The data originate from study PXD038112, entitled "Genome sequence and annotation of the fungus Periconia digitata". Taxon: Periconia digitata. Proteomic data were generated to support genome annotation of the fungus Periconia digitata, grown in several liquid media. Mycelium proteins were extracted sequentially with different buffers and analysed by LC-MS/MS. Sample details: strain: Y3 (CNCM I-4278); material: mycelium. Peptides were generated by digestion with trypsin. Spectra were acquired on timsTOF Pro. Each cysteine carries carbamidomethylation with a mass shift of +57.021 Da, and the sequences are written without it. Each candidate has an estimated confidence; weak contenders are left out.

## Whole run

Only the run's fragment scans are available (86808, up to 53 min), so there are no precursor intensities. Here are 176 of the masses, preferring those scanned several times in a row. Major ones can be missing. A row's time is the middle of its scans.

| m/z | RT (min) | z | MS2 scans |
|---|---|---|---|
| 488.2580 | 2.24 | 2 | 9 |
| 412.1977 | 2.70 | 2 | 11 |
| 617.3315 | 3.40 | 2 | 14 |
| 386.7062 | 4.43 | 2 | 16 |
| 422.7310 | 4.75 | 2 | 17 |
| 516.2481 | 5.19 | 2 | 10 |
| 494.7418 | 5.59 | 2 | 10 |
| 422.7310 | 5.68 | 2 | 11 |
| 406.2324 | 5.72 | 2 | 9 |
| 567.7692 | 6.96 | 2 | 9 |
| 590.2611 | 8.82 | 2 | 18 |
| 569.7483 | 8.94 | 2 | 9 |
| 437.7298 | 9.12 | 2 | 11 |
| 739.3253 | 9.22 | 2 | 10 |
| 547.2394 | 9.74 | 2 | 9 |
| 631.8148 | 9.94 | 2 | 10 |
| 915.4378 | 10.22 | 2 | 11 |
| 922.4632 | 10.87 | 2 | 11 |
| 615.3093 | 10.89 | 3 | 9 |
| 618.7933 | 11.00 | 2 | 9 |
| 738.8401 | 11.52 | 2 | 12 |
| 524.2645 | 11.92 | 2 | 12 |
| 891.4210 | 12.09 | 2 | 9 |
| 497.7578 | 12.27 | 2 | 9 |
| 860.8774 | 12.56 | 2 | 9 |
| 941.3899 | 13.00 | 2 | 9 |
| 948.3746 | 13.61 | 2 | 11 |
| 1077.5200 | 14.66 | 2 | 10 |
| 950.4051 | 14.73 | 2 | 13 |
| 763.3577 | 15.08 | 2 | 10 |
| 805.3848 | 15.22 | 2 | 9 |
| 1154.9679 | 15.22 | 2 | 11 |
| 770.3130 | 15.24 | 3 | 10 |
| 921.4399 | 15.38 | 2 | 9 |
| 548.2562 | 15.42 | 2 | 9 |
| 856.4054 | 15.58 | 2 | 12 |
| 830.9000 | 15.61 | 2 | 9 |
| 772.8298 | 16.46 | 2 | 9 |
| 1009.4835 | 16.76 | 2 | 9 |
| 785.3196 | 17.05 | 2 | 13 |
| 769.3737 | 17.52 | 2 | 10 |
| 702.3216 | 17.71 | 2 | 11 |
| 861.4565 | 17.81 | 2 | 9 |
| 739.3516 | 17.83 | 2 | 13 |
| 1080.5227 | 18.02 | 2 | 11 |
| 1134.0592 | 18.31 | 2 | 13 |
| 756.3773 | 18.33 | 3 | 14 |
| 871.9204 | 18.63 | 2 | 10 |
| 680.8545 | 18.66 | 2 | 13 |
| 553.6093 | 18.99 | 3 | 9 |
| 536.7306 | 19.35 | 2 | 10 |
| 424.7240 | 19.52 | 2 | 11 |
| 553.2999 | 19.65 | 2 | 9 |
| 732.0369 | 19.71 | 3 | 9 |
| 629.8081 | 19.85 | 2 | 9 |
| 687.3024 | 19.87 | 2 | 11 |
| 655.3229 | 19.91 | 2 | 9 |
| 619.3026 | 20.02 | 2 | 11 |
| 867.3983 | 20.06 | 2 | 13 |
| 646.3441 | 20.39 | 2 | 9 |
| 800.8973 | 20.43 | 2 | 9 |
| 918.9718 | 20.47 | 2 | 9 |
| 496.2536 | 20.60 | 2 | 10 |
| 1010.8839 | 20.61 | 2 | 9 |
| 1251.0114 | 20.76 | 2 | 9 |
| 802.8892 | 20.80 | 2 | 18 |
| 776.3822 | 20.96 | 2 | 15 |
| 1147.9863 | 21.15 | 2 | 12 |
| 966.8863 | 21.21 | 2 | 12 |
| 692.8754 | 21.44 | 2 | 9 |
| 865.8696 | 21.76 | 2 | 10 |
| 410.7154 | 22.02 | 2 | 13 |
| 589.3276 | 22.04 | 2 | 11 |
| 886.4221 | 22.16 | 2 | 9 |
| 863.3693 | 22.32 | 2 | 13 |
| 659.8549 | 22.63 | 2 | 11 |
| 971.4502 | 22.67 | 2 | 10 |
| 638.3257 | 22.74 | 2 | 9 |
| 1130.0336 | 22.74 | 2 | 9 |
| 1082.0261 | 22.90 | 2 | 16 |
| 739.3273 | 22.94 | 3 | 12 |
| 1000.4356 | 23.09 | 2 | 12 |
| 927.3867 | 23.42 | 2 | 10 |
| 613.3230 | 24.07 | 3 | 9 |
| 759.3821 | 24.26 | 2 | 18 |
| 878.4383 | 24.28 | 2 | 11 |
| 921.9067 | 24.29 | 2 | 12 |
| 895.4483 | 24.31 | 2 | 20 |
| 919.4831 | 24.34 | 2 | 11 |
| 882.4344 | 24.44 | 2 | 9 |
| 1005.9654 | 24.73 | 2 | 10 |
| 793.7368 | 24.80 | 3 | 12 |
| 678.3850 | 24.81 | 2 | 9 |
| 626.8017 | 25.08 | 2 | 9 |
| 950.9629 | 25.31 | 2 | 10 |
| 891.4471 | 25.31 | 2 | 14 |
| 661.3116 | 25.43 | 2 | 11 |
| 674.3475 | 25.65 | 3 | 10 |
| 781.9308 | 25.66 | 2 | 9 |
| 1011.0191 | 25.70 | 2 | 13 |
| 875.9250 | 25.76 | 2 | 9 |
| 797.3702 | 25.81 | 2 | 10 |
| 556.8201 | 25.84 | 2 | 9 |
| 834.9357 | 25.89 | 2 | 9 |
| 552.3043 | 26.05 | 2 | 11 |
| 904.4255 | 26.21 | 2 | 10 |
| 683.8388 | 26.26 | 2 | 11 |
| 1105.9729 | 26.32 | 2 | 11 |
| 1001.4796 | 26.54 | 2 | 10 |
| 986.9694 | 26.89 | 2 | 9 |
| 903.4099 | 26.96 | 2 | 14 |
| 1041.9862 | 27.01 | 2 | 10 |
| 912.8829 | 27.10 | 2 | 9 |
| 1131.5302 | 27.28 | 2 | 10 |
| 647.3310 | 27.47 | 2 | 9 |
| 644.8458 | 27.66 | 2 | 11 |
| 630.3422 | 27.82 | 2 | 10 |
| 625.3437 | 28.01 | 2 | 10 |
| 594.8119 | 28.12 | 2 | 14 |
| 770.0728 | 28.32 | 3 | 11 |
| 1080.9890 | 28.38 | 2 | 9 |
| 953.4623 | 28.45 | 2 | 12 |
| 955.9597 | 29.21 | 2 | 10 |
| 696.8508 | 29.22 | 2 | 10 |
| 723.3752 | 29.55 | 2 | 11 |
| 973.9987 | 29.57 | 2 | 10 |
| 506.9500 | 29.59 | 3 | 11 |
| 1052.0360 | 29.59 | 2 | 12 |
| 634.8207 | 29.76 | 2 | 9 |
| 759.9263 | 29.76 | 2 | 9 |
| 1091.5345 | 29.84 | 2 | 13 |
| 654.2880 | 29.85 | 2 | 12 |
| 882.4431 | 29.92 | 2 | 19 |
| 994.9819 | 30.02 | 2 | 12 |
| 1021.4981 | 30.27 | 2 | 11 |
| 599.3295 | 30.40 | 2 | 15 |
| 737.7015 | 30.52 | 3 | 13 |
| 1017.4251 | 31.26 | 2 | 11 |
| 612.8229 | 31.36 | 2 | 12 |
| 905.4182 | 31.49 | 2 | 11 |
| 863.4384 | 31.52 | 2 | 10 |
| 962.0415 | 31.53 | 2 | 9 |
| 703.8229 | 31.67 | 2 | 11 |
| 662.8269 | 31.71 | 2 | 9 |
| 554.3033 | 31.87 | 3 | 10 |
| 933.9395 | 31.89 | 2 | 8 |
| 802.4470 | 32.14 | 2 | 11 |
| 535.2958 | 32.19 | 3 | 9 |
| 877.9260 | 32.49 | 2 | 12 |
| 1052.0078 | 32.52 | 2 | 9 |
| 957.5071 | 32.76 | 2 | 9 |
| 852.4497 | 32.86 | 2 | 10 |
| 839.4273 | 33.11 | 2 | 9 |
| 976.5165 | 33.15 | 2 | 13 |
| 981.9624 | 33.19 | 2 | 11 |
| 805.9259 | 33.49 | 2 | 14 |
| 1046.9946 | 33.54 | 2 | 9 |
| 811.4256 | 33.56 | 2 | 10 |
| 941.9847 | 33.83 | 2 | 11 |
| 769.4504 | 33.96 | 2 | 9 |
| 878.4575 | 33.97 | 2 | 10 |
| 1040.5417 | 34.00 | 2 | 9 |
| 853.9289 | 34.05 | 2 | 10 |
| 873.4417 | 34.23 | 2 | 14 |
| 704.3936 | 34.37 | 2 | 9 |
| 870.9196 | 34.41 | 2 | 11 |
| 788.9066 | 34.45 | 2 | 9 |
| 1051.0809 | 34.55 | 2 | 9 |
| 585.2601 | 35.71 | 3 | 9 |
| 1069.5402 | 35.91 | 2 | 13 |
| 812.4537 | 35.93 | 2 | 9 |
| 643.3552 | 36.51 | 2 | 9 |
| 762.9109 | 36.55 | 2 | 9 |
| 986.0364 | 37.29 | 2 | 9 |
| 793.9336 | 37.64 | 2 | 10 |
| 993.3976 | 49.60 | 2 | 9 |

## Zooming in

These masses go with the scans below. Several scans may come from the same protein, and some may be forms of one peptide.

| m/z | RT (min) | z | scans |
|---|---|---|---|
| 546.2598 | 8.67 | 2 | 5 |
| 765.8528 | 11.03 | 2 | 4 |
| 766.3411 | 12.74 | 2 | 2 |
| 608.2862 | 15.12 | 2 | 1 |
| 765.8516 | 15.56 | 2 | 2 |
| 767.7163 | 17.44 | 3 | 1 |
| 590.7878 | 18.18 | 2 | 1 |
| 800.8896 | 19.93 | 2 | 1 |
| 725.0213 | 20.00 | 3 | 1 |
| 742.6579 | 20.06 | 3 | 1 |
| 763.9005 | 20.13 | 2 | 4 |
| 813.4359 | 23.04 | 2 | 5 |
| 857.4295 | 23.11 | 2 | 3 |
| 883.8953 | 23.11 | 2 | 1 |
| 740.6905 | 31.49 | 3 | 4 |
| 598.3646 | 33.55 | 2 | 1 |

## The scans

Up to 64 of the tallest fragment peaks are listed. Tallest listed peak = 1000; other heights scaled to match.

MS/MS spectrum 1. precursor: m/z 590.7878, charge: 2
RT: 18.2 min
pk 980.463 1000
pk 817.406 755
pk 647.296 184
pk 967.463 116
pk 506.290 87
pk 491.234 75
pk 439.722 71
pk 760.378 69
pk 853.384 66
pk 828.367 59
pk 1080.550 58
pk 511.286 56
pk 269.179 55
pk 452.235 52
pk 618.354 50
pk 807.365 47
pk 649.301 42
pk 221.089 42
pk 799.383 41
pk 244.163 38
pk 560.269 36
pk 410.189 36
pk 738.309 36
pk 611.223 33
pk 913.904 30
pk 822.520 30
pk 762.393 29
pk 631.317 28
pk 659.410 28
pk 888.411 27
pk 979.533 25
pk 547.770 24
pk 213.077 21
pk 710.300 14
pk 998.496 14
Potential peptides:
1) SIYGLSNDSPK - 99%
Fragment annotation: 980.46 [y9]; 817.41 [y8]; 647.30 [y6]; 760.38 [y7]; 221.09 [YG internal]; 799.38 [y8-H2O]; 244.16 [y2]; 560.27 [y5]

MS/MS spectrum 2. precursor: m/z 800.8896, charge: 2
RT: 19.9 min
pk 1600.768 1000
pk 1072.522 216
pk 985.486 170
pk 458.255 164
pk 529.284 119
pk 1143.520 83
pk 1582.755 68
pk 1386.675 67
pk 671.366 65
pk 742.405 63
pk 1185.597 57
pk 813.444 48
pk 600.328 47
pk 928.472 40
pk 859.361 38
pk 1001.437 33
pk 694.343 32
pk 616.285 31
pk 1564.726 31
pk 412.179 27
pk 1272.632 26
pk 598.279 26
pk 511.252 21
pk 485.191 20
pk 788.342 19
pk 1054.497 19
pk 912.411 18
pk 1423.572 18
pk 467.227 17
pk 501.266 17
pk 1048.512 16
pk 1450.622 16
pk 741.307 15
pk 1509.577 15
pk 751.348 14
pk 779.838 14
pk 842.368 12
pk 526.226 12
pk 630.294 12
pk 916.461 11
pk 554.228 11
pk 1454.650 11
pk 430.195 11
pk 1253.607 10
Potential peptides:
1) VDGGSLSGDAAAAAPVDK - 99%
Fragment annotation: 1600.77 [p]; 1072.52 [y12]; 985.49 [y11]; 458.26 [y4]; 529.28 [y5]; 1143.52 [b14]; 1386.68 [y16]; 671.37 [y7]; 742.41 [y8]; 1185.60 [y13]; 813.44 [y9]; 600.33 [y6]; 928.47 [y10]; 859.36 [b10]; 1001.44 [b12]; 616.29 [b7]; 1272.63 [y14]; 598.28 [b7-H2O]; 511.25 [b6-H2O]; 788.34 [b9]; 1054.50 [y12-H2O]; 912.41 [b11-H2O]; 751.35 [y17++]; 1454.65 [b17]

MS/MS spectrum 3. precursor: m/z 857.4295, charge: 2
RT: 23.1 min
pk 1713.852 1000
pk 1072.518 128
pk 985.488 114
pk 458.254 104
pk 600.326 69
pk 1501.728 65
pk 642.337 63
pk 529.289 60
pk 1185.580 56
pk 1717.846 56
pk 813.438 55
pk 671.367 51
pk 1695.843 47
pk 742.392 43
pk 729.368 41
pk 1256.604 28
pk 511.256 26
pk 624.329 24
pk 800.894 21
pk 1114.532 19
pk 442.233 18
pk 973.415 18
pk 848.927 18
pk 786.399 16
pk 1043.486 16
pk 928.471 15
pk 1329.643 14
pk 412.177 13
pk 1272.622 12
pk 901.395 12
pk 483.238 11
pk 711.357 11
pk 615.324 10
Relative to scan 2, the neutral mass is about 113.08 Da heavier. The peaks in common include scan 2's y6, y7, y8, y9, y10, y11, y12 and y14. Shifted by that mass: that scan's b7 to 729.37 (b8 here), b12 to 1114.53 (b13 here), b14 to 1256.60 (b15 here).
Potential peptides:
1) IVDGGSLSGDAAAAAPVDK - 99%
Fragment annotation: 1713.85 [p]; 1072.52 [y12]; 985.49 [y11]; 458.25 [y4]; 600.33 [y6]; 1501.73 [y17]; 642.34 [b7]; 529.29 [y5]; 1185.58 [b14]; 813.44 [y9]; 671.37 [y7]; 742.39 [y8]; 729.37 [b8]; 1256.60 [b15]; 511.26 [b6-H2O]; 624.33 [b7-H2O]; 800.89 [y18++]; 1114.53 [b13]; 442.23 [b5]; 848.93 [p-NH3++]; 786.40 [b9]; 1043.49 [b12]; 928.47 [y10]; 1329.64 [y15]; 1272.62 [y14]; 711.36 [b8-H2O]

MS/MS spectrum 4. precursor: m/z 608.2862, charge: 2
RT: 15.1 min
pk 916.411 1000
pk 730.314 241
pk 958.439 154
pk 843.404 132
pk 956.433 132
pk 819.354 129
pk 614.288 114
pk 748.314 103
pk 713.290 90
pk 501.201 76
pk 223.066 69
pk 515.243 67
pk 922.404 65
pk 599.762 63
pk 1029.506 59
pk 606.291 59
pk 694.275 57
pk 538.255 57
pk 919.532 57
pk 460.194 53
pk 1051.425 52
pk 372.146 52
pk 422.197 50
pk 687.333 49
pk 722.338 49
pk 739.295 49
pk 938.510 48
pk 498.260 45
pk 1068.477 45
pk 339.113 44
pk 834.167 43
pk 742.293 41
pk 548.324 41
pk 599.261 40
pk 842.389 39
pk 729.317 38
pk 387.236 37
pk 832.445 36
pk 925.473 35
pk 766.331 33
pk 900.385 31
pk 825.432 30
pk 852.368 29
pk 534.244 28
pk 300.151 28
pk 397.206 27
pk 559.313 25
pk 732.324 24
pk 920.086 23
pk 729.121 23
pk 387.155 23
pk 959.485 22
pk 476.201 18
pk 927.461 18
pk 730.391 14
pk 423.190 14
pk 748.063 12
Potential peptides:
1) DAIPAHCFER - 70%
Fragment annotation: 916.41 [y7]; 730.31 [y5-H2O]; 819.35 [y6]; 748.31 [y5]; 515.24 [y8++]; 599.76 [p-NH3++]; 1029.51 [y8]; 742.29 [PAHCFE internal]; 300.15 [b3]; 397.21 [b4]

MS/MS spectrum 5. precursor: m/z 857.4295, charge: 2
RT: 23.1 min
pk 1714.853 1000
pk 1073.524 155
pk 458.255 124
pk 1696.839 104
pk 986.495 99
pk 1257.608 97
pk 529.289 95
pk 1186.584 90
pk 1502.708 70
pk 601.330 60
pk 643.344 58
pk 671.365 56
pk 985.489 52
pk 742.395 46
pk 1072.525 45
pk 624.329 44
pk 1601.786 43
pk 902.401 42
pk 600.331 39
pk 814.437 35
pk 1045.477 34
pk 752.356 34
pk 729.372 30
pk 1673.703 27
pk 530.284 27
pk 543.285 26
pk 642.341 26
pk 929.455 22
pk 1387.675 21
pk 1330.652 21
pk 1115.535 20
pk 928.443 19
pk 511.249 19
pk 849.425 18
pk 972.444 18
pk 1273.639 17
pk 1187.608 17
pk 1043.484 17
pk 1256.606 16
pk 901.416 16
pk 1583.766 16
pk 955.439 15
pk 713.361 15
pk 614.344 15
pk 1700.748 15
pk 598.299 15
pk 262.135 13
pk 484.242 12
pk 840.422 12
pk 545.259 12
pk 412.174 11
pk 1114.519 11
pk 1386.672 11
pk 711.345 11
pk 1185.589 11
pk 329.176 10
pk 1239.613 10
Same precursor as scan 3 and at about the same time. Shared peaks include scan 3's b15, y4, y5, y6, y7, y8, y11 and y12.
Potential peptides:
1) IVDGGSLSGDAAAAAPVDK - 99%
Fragment annotation: 458.26 [y4]; 529.29 [y5]; 671.37 [y7]; 985.49 [y11]; 742.40 [y8]; 1072.53 [y12]; 624.33 [b7-H2O]; 600.33 [y6]; 729.37 [b8]; 642.34 [b7]; 511.25 [b6-H2O]; 972.44 [b11]; 1043.48 [b12]; 1256.61 [b15]; 901.42 [b10]; 1583.77 [y18-NH3]; 614.34 [a7]; 262.14 [y2]; 484.24 [y11-H2O++]; 1114.52 [b13]; 1386.67 [y16]; 1185.59 [b14]

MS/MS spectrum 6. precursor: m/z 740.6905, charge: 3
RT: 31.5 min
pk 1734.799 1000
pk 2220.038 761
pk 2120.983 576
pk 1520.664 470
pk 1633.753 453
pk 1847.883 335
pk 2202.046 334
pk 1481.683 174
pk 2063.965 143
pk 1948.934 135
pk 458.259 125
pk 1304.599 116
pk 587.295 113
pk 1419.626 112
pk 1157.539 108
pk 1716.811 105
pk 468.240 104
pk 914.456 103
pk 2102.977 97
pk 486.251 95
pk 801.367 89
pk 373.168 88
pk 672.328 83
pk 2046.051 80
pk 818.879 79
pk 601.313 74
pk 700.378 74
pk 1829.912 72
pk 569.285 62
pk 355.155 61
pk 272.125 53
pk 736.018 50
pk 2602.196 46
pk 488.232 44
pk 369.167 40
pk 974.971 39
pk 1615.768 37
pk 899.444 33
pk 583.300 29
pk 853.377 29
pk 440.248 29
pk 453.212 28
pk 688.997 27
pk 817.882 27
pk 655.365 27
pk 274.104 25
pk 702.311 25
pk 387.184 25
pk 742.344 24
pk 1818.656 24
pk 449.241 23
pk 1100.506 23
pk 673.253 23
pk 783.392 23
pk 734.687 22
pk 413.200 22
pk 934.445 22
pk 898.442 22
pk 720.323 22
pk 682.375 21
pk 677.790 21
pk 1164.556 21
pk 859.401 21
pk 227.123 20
Potential peptides:
1) VGDTITLTDFGGEIETHEGTK - 99%
Fragment annotation: 1734.80 [y16]; 2220.04 [p]; 2120.98 [y20]; 1520.66 [y14]; 1633.75 [y15]; 1847.88 [y17]; 2063.97 [y19]; 1948.93 [y18]; 458.26 [a5]; 1304.60 [y12]; 587.30 [b6]; 1419.63 [y13]; 1157.54 [y11]; 1716.81 [y16-H2O]; 468.24 [b5-H2O]; 914.46 [y8]; 2102.98 [y20-H2O]; 486.25 [b5]; 801.37 [y7]; 373.17 [b4]; 672.33 [y6]; 700.38 [b7]; 569.29 [b6-H2O]; 355.16 [b4-H2O]; 272.13 [b3]; 974.97 [y18++]; 387.18 [GDTI internal]; 1100.51 [y10]; 734.69 [p-H2O+++]; 898.44 [b9-H2O]; 682.38 [b7-H2O]; 859.40 [y16-NH3++]

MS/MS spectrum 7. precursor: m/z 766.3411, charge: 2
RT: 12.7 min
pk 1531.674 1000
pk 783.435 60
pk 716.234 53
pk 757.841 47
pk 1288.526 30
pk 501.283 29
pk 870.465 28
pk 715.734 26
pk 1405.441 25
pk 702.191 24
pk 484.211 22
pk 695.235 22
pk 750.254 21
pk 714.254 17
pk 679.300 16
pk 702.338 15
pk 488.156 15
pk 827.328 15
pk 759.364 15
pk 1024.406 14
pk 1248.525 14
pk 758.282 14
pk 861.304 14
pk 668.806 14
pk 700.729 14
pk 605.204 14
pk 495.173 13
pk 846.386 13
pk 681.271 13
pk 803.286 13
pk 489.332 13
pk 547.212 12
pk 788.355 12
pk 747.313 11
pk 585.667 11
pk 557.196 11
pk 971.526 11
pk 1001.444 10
Potential peptides:
1) SN[Deamidated]GDADTSPAASGGVPK - 75%
Fragment annotation: 783.44 [y9]; 757.84 [p-NH3++]; 1288.53 [b15]; 870.47 [y10]; 971.53 [y11]

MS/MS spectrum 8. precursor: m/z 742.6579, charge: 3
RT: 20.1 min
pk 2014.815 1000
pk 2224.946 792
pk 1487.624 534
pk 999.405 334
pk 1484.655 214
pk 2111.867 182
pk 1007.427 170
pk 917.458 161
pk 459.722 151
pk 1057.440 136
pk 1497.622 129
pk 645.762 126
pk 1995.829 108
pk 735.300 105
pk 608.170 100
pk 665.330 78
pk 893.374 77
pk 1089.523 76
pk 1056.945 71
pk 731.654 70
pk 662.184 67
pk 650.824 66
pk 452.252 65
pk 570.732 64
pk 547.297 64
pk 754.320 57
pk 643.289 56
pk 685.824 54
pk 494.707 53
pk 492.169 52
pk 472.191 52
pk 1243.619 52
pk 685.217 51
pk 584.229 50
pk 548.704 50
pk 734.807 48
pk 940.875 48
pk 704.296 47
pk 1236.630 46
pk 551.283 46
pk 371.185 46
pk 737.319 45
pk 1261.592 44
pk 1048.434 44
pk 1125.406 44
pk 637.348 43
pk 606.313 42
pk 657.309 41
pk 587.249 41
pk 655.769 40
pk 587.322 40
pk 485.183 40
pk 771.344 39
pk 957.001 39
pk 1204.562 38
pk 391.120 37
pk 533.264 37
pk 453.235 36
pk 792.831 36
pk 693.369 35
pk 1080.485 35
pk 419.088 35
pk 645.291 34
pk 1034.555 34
Potential peptides:
1) IVDGGSLSGDAAAAAPVDKEDSK, carrying an iron(III) ion in place of three protons (+52.911 Da) at an undetermined site - 40%
Fragment annotation: 1487.62 [b17-H2O]; 1007.43 [y21++]; 917.46 [y8]; 1057.44 [y22++ iso1]; 1497.62 [y15]; 1995.83 [y21-H2O]; 1056.95 [y22++]; 1048.43 [y22-NH3++]; 606.31 [y5]; 792.83 [y16++]

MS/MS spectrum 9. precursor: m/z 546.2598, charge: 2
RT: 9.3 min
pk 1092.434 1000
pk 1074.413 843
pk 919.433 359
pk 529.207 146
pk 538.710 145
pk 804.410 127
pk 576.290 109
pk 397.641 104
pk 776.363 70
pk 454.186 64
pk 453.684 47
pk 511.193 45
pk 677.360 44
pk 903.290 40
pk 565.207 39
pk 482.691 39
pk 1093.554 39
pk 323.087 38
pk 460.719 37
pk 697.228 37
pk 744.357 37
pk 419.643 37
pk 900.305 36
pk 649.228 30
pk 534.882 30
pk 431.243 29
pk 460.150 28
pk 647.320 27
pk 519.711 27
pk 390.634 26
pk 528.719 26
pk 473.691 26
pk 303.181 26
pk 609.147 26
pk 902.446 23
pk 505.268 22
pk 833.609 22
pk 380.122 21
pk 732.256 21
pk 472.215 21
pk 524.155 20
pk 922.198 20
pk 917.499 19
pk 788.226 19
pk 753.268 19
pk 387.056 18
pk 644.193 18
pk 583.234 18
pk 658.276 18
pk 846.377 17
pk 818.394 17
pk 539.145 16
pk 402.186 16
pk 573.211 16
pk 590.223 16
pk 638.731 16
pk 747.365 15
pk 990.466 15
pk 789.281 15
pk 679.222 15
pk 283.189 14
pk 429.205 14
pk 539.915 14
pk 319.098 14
Potential peptides:
1) TADEVADTAAK - 90%
Fragment annotation: 919.43 [y9]; 804.41 [y8]; 576.29 [y6]; 505.27 [y5]; 990.47 [y10]

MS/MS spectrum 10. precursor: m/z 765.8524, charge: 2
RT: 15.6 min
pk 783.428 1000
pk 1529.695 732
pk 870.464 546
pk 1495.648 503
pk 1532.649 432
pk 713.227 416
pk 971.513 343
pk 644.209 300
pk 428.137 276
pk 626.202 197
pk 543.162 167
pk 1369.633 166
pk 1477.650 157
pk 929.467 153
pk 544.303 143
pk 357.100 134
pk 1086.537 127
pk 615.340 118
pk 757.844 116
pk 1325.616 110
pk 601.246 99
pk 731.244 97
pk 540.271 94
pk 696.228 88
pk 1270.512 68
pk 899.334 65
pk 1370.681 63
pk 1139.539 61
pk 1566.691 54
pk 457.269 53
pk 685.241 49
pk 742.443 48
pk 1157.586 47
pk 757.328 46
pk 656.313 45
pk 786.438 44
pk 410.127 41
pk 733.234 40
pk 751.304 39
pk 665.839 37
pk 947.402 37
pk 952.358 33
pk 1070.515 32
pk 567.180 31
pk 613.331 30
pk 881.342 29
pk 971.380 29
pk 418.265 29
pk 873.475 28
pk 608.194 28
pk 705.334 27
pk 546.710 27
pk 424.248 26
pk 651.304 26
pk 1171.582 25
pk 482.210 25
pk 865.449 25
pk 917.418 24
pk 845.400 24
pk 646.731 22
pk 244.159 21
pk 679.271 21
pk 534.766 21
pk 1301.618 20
Potential peptides:
1) SNGDADTSPAASGGVPK - 90%
2) NSGDADTSPAASGGVPK - 5%
Fragment annotation (first sequence): 783.43 [y9]; 870.46 [y10]; 971.51 [y11]; 644.21 [b7-NH3]; 428.14 [b5-NH3]; 543.16 [b6-NH3]; 544.30 [y6]; 357.10 [b4-NH3]; 1086.54 [y12]; 615.34 [y7]; 731.24 [b8-NH3]; 1270.51 [b15-NH3]; 899.33 [b10-NH3]; 1139.54 [y13-H2O]; 457.27 [y5]; 1157.59 [y13]; 757.33 [p-NH3++]; 656.31 [y15-H2O++]; 244.16 [y2]; 534.77 [y12-H2O++]

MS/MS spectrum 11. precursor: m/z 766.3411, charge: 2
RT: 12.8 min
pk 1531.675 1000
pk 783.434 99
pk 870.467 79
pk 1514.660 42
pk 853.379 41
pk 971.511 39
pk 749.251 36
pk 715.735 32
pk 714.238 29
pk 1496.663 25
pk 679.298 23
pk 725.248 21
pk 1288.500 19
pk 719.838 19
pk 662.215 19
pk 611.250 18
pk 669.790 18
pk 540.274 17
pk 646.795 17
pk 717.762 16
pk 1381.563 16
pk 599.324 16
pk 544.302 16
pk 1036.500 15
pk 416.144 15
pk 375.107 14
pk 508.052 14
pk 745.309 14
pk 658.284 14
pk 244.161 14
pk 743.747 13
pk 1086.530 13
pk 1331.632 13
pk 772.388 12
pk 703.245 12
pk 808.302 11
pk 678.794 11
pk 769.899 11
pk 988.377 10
Against scan 10, the neutral mass is about 0.98 Da heavier. Recurring here: scan 10's y2, y6, y9, y10, y11 and y12.
Potential peptides:
1) SN[Deamidated]GDADTSPAASGGVPK - 85%
Fragment annotation: 1531.68 [p]; 783.43 [y9]; 870.47 [y10]; 971.51 [y11]; 749.25 [b8]; 1288.50 [b15]; 662.22 [b7]; 544.30 [y6]; 375.11 [b4]; 244.16 [y2]; 1086.53 [y12]; 988.38 [b11]

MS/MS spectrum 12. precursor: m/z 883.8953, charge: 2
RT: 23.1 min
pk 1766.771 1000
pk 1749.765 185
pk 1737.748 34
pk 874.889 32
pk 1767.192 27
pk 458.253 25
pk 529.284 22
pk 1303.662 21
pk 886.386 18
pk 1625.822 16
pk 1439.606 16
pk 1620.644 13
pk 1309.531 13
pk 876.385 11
Potential peptides:
1) IVDGGSLSGDAAAAAPVDK with an iron(III) ion in place of three protons (+52.911 Da) (unlocalised) - 40%
Fragment annotation: 1766.77 [p]; 874.89 [p-H2O++]; 458.25 [y4]; 1439.61 [y16]; 1620.64 [b18]; 1309.53 [b15]

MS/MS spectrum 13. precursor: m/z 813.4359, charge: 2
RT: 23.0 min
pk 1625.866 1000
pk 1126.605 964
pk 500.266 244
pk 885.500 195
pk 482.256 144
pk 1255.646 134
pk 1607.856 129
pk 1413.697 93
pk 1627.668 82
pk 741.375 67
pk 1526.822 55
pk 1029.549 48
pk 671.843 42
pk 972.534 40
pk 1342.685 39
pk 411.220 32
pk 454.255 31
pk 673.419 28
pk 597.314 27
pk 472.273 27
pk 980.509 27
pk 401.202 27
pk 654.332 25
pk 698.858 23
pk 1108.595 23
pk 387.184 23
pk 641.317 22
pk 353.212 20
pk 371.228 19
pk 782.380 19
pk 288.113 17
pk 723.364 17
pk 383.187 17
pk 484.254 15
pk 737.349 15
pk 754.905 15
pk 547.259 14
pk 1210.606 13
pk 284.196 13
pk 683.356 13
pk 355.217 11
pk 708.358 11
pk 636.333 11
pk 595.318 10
Potential peptides:
1) VLASEPGSPDGTVAVVK - 99%
Fragment annotation: 1625.87 [p]; 1126.61 [y12]; 500.27 [b5]; 885.50 [y9]; 482.26 [b5-H2O]; 1255.65 [y13]; 1413.70 [y15]; 741.38 [b8]; 1526.82 [y16]; 1029.55 [y11]; 671.84 [y14++]; 972.53 [y10]; 1342.69 [y14]; 673.42 [y7]; 597.31 [b6]; 472.27 [a5]; 401.20 [LASE internal]; 698.86 [y15-NH3++]; 1108.60 [y12-H2O]; 353.21 [b4-H2O]; 371.23 [b4]; 723.36 [b8-H2O]; 754.91 [y16-H2O++]; 1210.61 [b13]; 284.20 [b3]; 636.33 [b7-H2O]

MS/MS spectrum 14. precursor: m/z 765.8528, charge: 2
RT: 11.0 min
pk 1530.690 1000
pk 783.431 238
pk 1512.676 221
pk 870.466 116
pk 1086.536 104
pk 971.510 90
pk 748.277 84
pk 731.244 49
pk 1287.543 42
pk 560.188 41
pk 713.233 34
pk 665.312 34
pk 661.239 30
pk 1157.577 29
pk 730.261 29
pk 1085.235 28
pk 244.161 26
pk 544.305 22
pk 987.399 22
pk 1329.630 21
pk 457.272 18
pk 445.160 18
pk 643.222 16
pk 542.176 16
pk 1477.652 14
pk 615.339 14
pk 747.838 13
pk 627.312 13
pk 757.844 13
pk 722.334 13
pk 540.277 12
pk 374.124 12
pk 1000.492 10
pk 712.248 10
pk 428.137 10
Same precursor as scan 10, but 5 min earlier. Recurring here: scan 10's y5, y6, y7, y9, y10, y11, y12 and y13.
Potential peptides:
1) SNGDADTSPAASGGVPK - 99%
Fragment annotation: 1530.69 [p]; 783.43 [y9]; 870.47 [y10]; 1086.54 [y12]; 971.51 [y11]; 748.28 [b8]; 731.24 [b8-NH3]; 1287.54 [b15]; 560.19 [b6]; 665.31 [y15++]; 661.24 [b7]; 1157.58 [y13]; 730.26 [b8-H2O]; 244.16 [y2]; 544.31 [y6]; 987.40 [b11]; 1329.63 [y15]; 457.27 [y5]; 445.16 [b5]; 643.22 [b7-H2O]; 542.18 [b6-H2O]; 615.34 [y7]; 722.33 [y16++]; 374.12 [b4]; 428.14 [b5-NH3]

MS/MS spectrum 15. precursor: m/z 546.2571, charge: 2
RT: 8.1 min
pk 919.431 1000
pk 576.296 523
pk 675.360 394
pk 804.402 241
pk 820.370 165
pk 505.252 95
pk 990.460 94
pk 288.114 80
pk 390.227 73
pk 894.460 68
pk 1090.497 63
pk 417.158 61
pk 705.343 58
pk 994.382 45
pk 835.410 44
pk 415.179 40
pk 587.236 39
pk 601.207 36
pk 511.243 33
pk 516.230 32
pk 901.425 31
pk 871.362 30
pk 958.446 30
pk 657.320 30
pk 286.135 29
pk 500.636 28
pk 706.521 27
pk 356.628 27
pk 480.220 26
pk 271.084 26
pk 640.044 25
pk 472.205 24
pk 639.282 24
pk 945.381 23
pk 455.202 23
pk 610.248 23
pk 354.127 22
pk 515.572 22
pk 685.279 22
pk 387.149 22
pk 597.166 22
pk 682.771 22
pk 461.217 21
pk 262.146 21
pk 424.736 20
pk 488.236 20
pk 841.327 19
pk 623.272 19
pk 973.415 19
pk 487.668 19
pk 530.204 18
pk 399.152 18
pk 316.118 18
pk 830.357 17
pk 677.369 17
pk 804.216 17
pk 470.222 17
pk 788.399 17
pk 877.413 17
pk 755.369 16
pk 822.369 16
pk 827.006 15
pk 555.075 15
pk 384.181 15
Same precursor as scan 9. Recurring here: scan 9's y6, y8, y9 and y10.
Potential peptides:
1) TADEVADTAAK - 99%
Fragment annotation: 919.43 [y9]; 576.30 [y6]; 675.36 [y7]; 804.40 [y8]; 505.25 [y5]; 990.46 [y10]; 288.11 [b3]; 390.23 [y4]; 417.16 [b4]; 415.18 [ADEV internal]; 516.23 [b5]; 901.43 [y9-H2O]; 286.14 [VAD internal]; 488.24 [y5-NH3]; 399.15 [b4-H2O]

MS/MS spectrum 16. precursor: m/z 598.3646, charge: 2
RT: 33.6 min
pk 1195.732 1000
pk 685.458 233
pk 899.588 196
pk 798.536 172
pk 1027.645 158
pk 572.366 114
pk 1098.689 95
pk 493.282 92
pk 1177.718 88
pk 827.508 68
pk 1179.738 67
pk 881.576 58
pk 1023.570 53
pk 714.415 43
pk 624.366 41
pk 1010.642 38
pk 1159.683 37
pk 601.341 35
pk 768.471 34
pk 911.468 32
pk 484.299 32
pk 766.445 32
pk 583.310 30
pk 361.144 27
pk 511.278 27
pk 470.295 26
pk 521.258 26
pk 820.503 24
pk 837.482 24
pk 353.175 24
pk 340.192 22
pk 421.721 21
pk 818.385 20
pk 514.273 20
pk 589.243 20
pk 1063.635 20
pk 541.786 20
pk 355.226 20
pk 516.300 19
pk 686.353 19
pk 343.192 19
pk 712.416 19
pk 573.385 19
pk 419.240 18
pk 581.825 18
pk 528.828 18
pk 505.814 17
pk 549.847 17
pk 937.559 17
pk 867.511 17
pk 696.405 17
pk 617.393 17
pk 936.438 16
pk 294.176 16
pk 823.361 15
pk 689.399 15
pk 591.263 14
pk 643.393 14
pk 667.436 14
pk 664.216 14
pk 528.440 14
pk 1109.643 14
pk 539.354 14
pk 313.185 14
Potential peptides:
1) PAQTLIAAIGLK - 99%
Fragment annotation: 1195.73 [p]; 685.46 [y7]; 899.59 [y9]; 798.54 [y8]; 1027.65 [y10]; 572.37 [y6]; 1098.69 [y11]; 493.28 [b5-H2O]; 881.58 [y9-H2O]; 624.37 [b6]; 1010.64 [y10-NH3]; 766.45 [b8]; 511.28 [b5]; 505.81 [y10-NH3++]; 549.85 [y11++]; 313.19 [AAIG internal]

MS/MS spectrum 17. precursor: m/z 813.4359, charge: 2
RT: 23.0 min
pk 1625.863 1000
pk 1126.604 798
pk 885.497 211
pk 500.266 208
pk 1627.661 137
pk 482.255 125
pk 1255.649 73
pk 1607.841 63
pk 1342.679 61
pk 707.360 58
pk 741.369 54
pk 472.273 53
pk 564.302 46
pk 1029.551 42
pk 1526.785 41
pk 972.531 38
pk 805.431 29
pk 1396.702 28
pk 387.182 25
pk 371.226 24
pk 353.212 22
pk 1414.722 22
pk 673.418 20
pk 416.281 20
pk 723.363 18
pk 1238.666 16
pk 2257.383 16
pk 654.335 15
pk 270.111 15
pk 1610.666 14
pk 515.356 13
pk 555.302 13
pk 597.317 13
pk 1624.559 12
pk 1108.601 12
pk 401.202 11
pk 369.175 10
Same precursor as scan 13 and at about the same time. Recurring here: that scan's b8, y7, y9, y10, y11, y12, y13 and y14.
Potential peptides:
1) VLASEPGSPDGTVAVVK - 99%
Fragment annotation: 1625.86 [p]; 1126.60 [y12]; 885.50 [y9]; 500.27 [b5]; 482.26 [b5-H2O]; 1255.65 [y13]; 1342.68 [y14]; 707.36 [y15++]; 741.37 [b8]; 472.27 [a5]; 1029.55 [y11]; 1526.79 [y16]; 972.53 [y10]; 1396.70 [y15-NH3]; 371.23 [b4]; 353.21 [b4-H2O]; 673.42 [y7]; 416.28 [y4]; 723.36 [b8-H2O]; 654.34 [b7]; 515.36 [y5]; 555.30 [y12-NH3++]; 597.32 [b6]; 1108.60 [y12-H2O]; 401.20 [LASE internal]

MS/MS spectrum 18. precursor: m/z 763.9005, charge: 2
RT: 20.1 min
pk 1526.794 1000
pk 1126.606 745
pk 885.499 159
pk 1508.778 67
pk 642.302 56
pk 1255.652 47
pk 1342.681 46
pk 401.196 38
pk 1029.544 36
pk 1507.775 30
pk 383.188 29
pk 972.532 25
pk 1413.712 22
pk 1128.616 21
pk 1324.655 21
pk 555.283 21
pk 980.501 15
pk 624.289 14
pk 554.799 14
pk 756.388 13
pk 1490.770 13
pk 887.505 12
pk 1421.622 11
Relative to scan 13, this peptide measures about 99.07 Da lighter. Shared peaks include that scan's y9, y10, y11, y12, y13, y14 and y15. Shifted by that mass: that scan's b5 to 401.20 (b4 here), b8 to 642.30 (b7 here).
Potential peptides:
1) LASEPGSPDGTVAVVK - 90%
Fragment annotation: 1526.79 [p]; 1126.61 [y12]; 885.50 [y9]; 642.30 [b7]; 1255.65 [y13]; 1342.68 [y14]; 401.20 [b4]; 1029.54 [y11]; 383.19 [b4-H2O]; 972.53 [y10]; 1413.71 [y15]; 1324.66 [y14-H2O]; 555.28 [b6]; 624.29 [b7-H2O]; 554.80 [y12-H2O++]

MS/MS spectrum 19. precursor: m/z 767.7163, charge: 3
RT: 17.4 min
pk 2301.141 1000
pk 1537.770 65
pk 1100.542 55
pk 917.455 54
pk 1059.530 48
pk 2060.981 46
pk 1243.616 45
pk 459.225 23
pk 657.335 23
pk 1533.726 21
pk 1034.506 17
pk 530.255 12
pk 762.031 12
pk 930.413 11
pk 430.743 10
Potential peptides:
1) KIVDGGSLSGDAAAAAPVDKEDSK - 60%
Fragment annotation: 2301.14 [p]; 1100.54 [b12]; 917.46 [y8]; 1059.53 [y10]; 459.23 [y8++]; 657.34 [b15++]; 1034.51 [b22++]; 762.03 [p-NH3+++]

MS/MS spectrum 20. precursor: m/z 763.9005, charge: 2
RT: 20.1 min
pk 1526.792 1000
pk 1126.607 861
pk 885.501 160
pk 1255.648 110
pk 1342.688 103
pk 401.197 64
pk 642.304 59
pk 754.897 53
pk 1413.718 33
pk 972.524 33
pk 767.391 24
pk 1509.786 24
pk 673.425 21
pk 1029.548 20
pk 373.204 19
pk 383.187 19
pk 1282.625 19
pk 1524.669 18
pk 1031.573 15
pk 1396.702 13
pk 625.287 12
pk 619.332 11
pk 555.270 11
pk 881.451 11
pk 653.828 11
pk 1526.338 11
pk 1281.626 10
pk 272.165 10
The same precursor as scan 18 and at about the same time. The peaks in common include that scan's b7, y9, y10, y11, y12, y13, y14 and y15.
Potential peptides:
1) LASEPGSPDGTVAVVK - 99%
Fragment annotation: 1526.79 [p]; 1126.61 [y12]; 885.50 [y9]; 1255.65 [y13]; 1342.69 [y14]; 401.20 [b4]; 642.30 [b7]; 754.90 [p-H2O++]; 1413.72 [y15]; 972.52 [y10]; 673.43 [y7]; 1029.55 [y11]; 373.20 [a4]; 383.19 [b4-H2O]; 1396.70 [y15-NH3]; 619.33 [y13-H2O++]; 555.27 [b6]; 1281.63 [b14]; 272.17 [b3]

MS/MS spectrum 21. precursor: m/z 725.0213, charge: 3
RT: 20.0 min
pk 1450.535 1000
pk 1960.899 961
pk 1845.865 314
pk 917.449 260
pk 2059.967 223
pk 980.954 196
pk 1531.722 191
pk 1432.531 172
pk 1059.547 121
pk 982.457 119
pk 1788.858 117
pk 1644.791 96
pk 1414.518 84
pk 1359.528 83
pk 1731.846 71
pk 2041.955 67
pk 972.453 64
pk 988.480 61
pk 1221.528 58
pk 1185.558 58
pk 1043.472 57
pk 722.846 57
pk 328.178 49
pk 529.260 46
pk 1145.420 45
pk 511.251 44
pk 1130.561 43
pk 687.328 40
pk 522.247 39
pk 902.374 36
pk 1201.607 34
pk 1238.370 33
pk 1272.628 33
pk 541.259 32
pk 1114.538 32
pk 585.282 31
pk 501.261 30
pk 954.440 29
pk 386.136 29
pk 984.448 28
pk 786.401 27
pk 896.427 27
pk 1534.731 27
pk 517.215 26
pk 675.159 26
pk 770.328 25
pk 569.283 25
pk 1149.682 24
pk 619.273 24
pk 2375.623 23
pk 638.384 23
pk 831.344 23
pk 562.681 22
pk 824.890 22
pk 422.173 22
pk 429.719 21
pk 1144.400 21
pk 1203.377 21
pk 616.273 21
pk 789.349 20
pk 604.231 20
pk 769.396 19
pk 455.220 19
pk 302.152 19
Compared with scan 3, this peptide measures about 459.20 Da heavier. The peaks in common include scan 3's b9, b13 and b14. Moved by the same mass: scan 3's y4 to 917.45 (y8 here), y5 to 988.48 (y9 here), y6 to 1059.55 (y10 here), y7 to 1130.56 (y11 here), y8 to 1201.61 (y12 here).
Potential peptides:
1) IVDGGSLSGDAAAAAPVDKEDSK - 99%
Fragment annotation: 1960.90 [y21]; 1845.87 [y20]; 917.45 [y8]; 2059.97 [y22]; 980.95 [y21++]; 1531.72 [y16]; 1059.55 [y10]; 1788.86 [y19]; 1644.79 [y17]; 1731.85 [y18]; 2041.96 [y22-H2O]; 972.45 [b11]; 988.48 [y9]; 1185.56 [b14]; 722.85 [y15++]; 529.26 [b6]; 511.25 [b6-H2O]; 1130.56 [y11]; 687.33 [y22+++]; 1201.61 [y12]; 1272.63 [y13]; 1114.54 [b13]; 501.26 [a6]; 954.44 [b11-H2O]; 786.40 [b9]

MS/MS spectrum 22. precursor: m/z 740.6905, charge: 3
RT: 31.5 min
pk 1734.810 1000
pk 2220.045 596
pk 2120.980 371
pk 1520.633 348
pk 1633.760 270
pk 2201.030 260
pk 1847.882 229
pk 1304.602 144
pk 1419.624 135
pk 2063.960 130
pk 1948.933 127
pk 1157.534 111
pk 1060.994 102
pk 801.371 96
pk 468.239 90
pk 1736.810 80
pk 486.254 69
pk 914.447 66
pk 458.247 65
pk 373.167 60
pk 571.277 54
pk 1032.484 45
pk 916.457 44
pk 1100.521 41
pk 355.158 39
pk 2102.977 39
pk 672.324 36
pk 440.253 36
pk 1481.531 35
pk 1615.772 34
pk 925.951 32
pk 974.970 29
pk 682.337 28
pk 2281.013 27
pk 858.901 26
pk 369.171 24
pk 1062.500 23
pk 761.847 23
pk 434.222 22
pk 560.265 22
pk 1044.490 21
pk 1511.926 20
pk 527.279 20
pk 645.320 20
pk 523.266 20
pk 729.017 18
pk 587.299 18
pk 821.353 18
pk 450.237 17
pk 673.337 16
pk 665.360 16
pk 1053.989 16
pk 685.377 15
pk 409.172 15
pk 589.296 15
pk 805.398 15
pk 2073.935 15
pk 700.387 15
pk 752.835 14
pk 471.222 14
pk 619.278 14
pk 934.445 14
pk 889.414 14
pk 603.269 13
The same precursor as scan 6 and at about the same time. The peaks in common include that scan's y13, y15, y16, y17, y18, y18++, y19 and y20.
Potential peptides:
1) VGDTITLTDFGGEIETHEGTK - 99%
Fragment annotation: 1734.81 [y16]; 2220.05 [p]; 2120.98 [y20]; 1633.76 [y15]; 1847.88 [y17]; 1304.60 [y12]; 1419.62 [y13]; 2063.96 [y19]; 1948.93 [y18]; 1157.53 [y11]; 1060.99 [y20++]; 801.37 [y7]; 468.24 [b5-H2O]; 486.25 [b5]; 914.45 [y8]; 373.17 [b4]; 571.28 [y5]; 1032.48 [y19++]; 916.46 [b9]; 1100.52 [y10]; 355.16 [b4-H2O]; 2102.98 [y20-H2O]; 672.32 [y6]; 974.97 [y18++]; 858.90 [y16-H2O++]; 434.22 [y4]; 587.30 [b6]; 2073.94 [b20]; 700.39 [b7]

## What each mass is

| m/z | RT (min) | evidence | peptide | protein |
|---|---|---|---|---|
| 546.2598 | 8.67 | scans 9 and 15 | TADEVADTAAK | thioredoxin-dependent peroxiredoxin (A0A9W4XN91) |
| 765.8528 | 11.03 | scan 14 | SNGDADTSPAASGGVPK | thioredoxin-dependent peroxiredoxin (A0A9W4XN91) |
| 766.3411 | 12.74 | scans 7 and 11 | SN[Deamidated]GDADTSPAASGGVPK | thioredoxin-dependent peroxiredoxin (A0A9W4XN91) |
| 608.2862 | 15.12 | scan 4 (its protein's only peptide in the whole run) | DAIPAHCFER (uncertain) | Fatty acid desaturase domain-containing protein (A0A9W4XGF1), if the peptide is right (rests on one peptide) |
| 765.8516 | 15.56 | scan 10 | SNGDADTSPAASGGVPK | thioredoxin-dependent peroxiredoxin (A0A9W4XN91) |
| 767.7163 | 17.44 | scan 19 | KIVDGGSLSGDAAAAAPVDKEDSK (uncertain) | thioredoxin-dependent peroxiredoxin (A0A9W4XN91), if the peptide is right |
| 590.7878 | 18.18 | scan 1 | SIYGLSNDSPK | thioredoxin-dependent peroxiredoxin (A0A9W4XN91) |
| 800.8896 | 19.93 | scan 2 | VDGGSLSGDAAAAAPVDK | thioredoxin-dependent peroxiredoxin (A0A9W4XN91) |
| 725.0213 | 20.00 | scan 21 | IVDGGSLSGDAAAAAPVDKEDSK | thioredoxin-dependent peroxiredoxin (A0A9W4XN91) |
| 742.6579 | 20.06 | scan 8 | IVDGGSLSGDAAAAAPVDKEDSK, carrying an iron(III) ion in place of three protons (+52.911 Da) at an undetermined site (only a guess) | thioredoxin-dependent peroxiredoxin (A0A9W4XN91), if the peptide is right |
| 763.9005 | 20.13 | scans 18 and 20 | LASEPGSPDGTVAVVK | thioredoxin-dependent peroxiredoxin (A0A9W4XN91) |
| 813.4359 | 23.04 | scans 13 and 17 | VLASEPGSPDGTVAVVK | thioredoxin-dependent peroxiredoxin (A0A9W4XN91) |
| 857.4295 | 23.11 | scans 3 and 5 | IVDGGSLSGDAAAAAPVDK | thioredoxin-dependent peroxiredoxin (A0A9W4XN91) |
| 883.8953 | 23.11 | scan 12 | IVDGGSLSGDAAAAAPVDK, carrying an iron(III) ion in place of three protons (+52.911 Da) at an undetermined site (only a guess) | thioredoxin-dependent peroxiredoxin (A0A9W4XN91), if the peptide is right |
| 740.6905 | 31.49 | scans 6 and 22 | VGDTITLTDFGGEIETHEGTK | thioredoxin-dependent peroxiredoxin (A0A9W4XN91) |
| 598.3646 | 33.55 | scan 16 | PAQTLIAAIGLK | thioredoxin-dependent peroxiredoxin (A0A9W4XN91) |

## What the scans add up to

- Scans 1, 2, 3, 5, 6, 9, 10, 11, 13, 14, 15, 16, 17, 18, 20, 21 and 22: 10 peptides of thioredoxin-dependent peroxiredoxin (PDIGIT_LOCUS11305, A0A9W4XN91). These scans cover residues 51-88, 135-145, 164-175, 194-210, 212-234 and 241-251 of its 257 residues. Scans 7, 8, 12 and 19 may belong here too.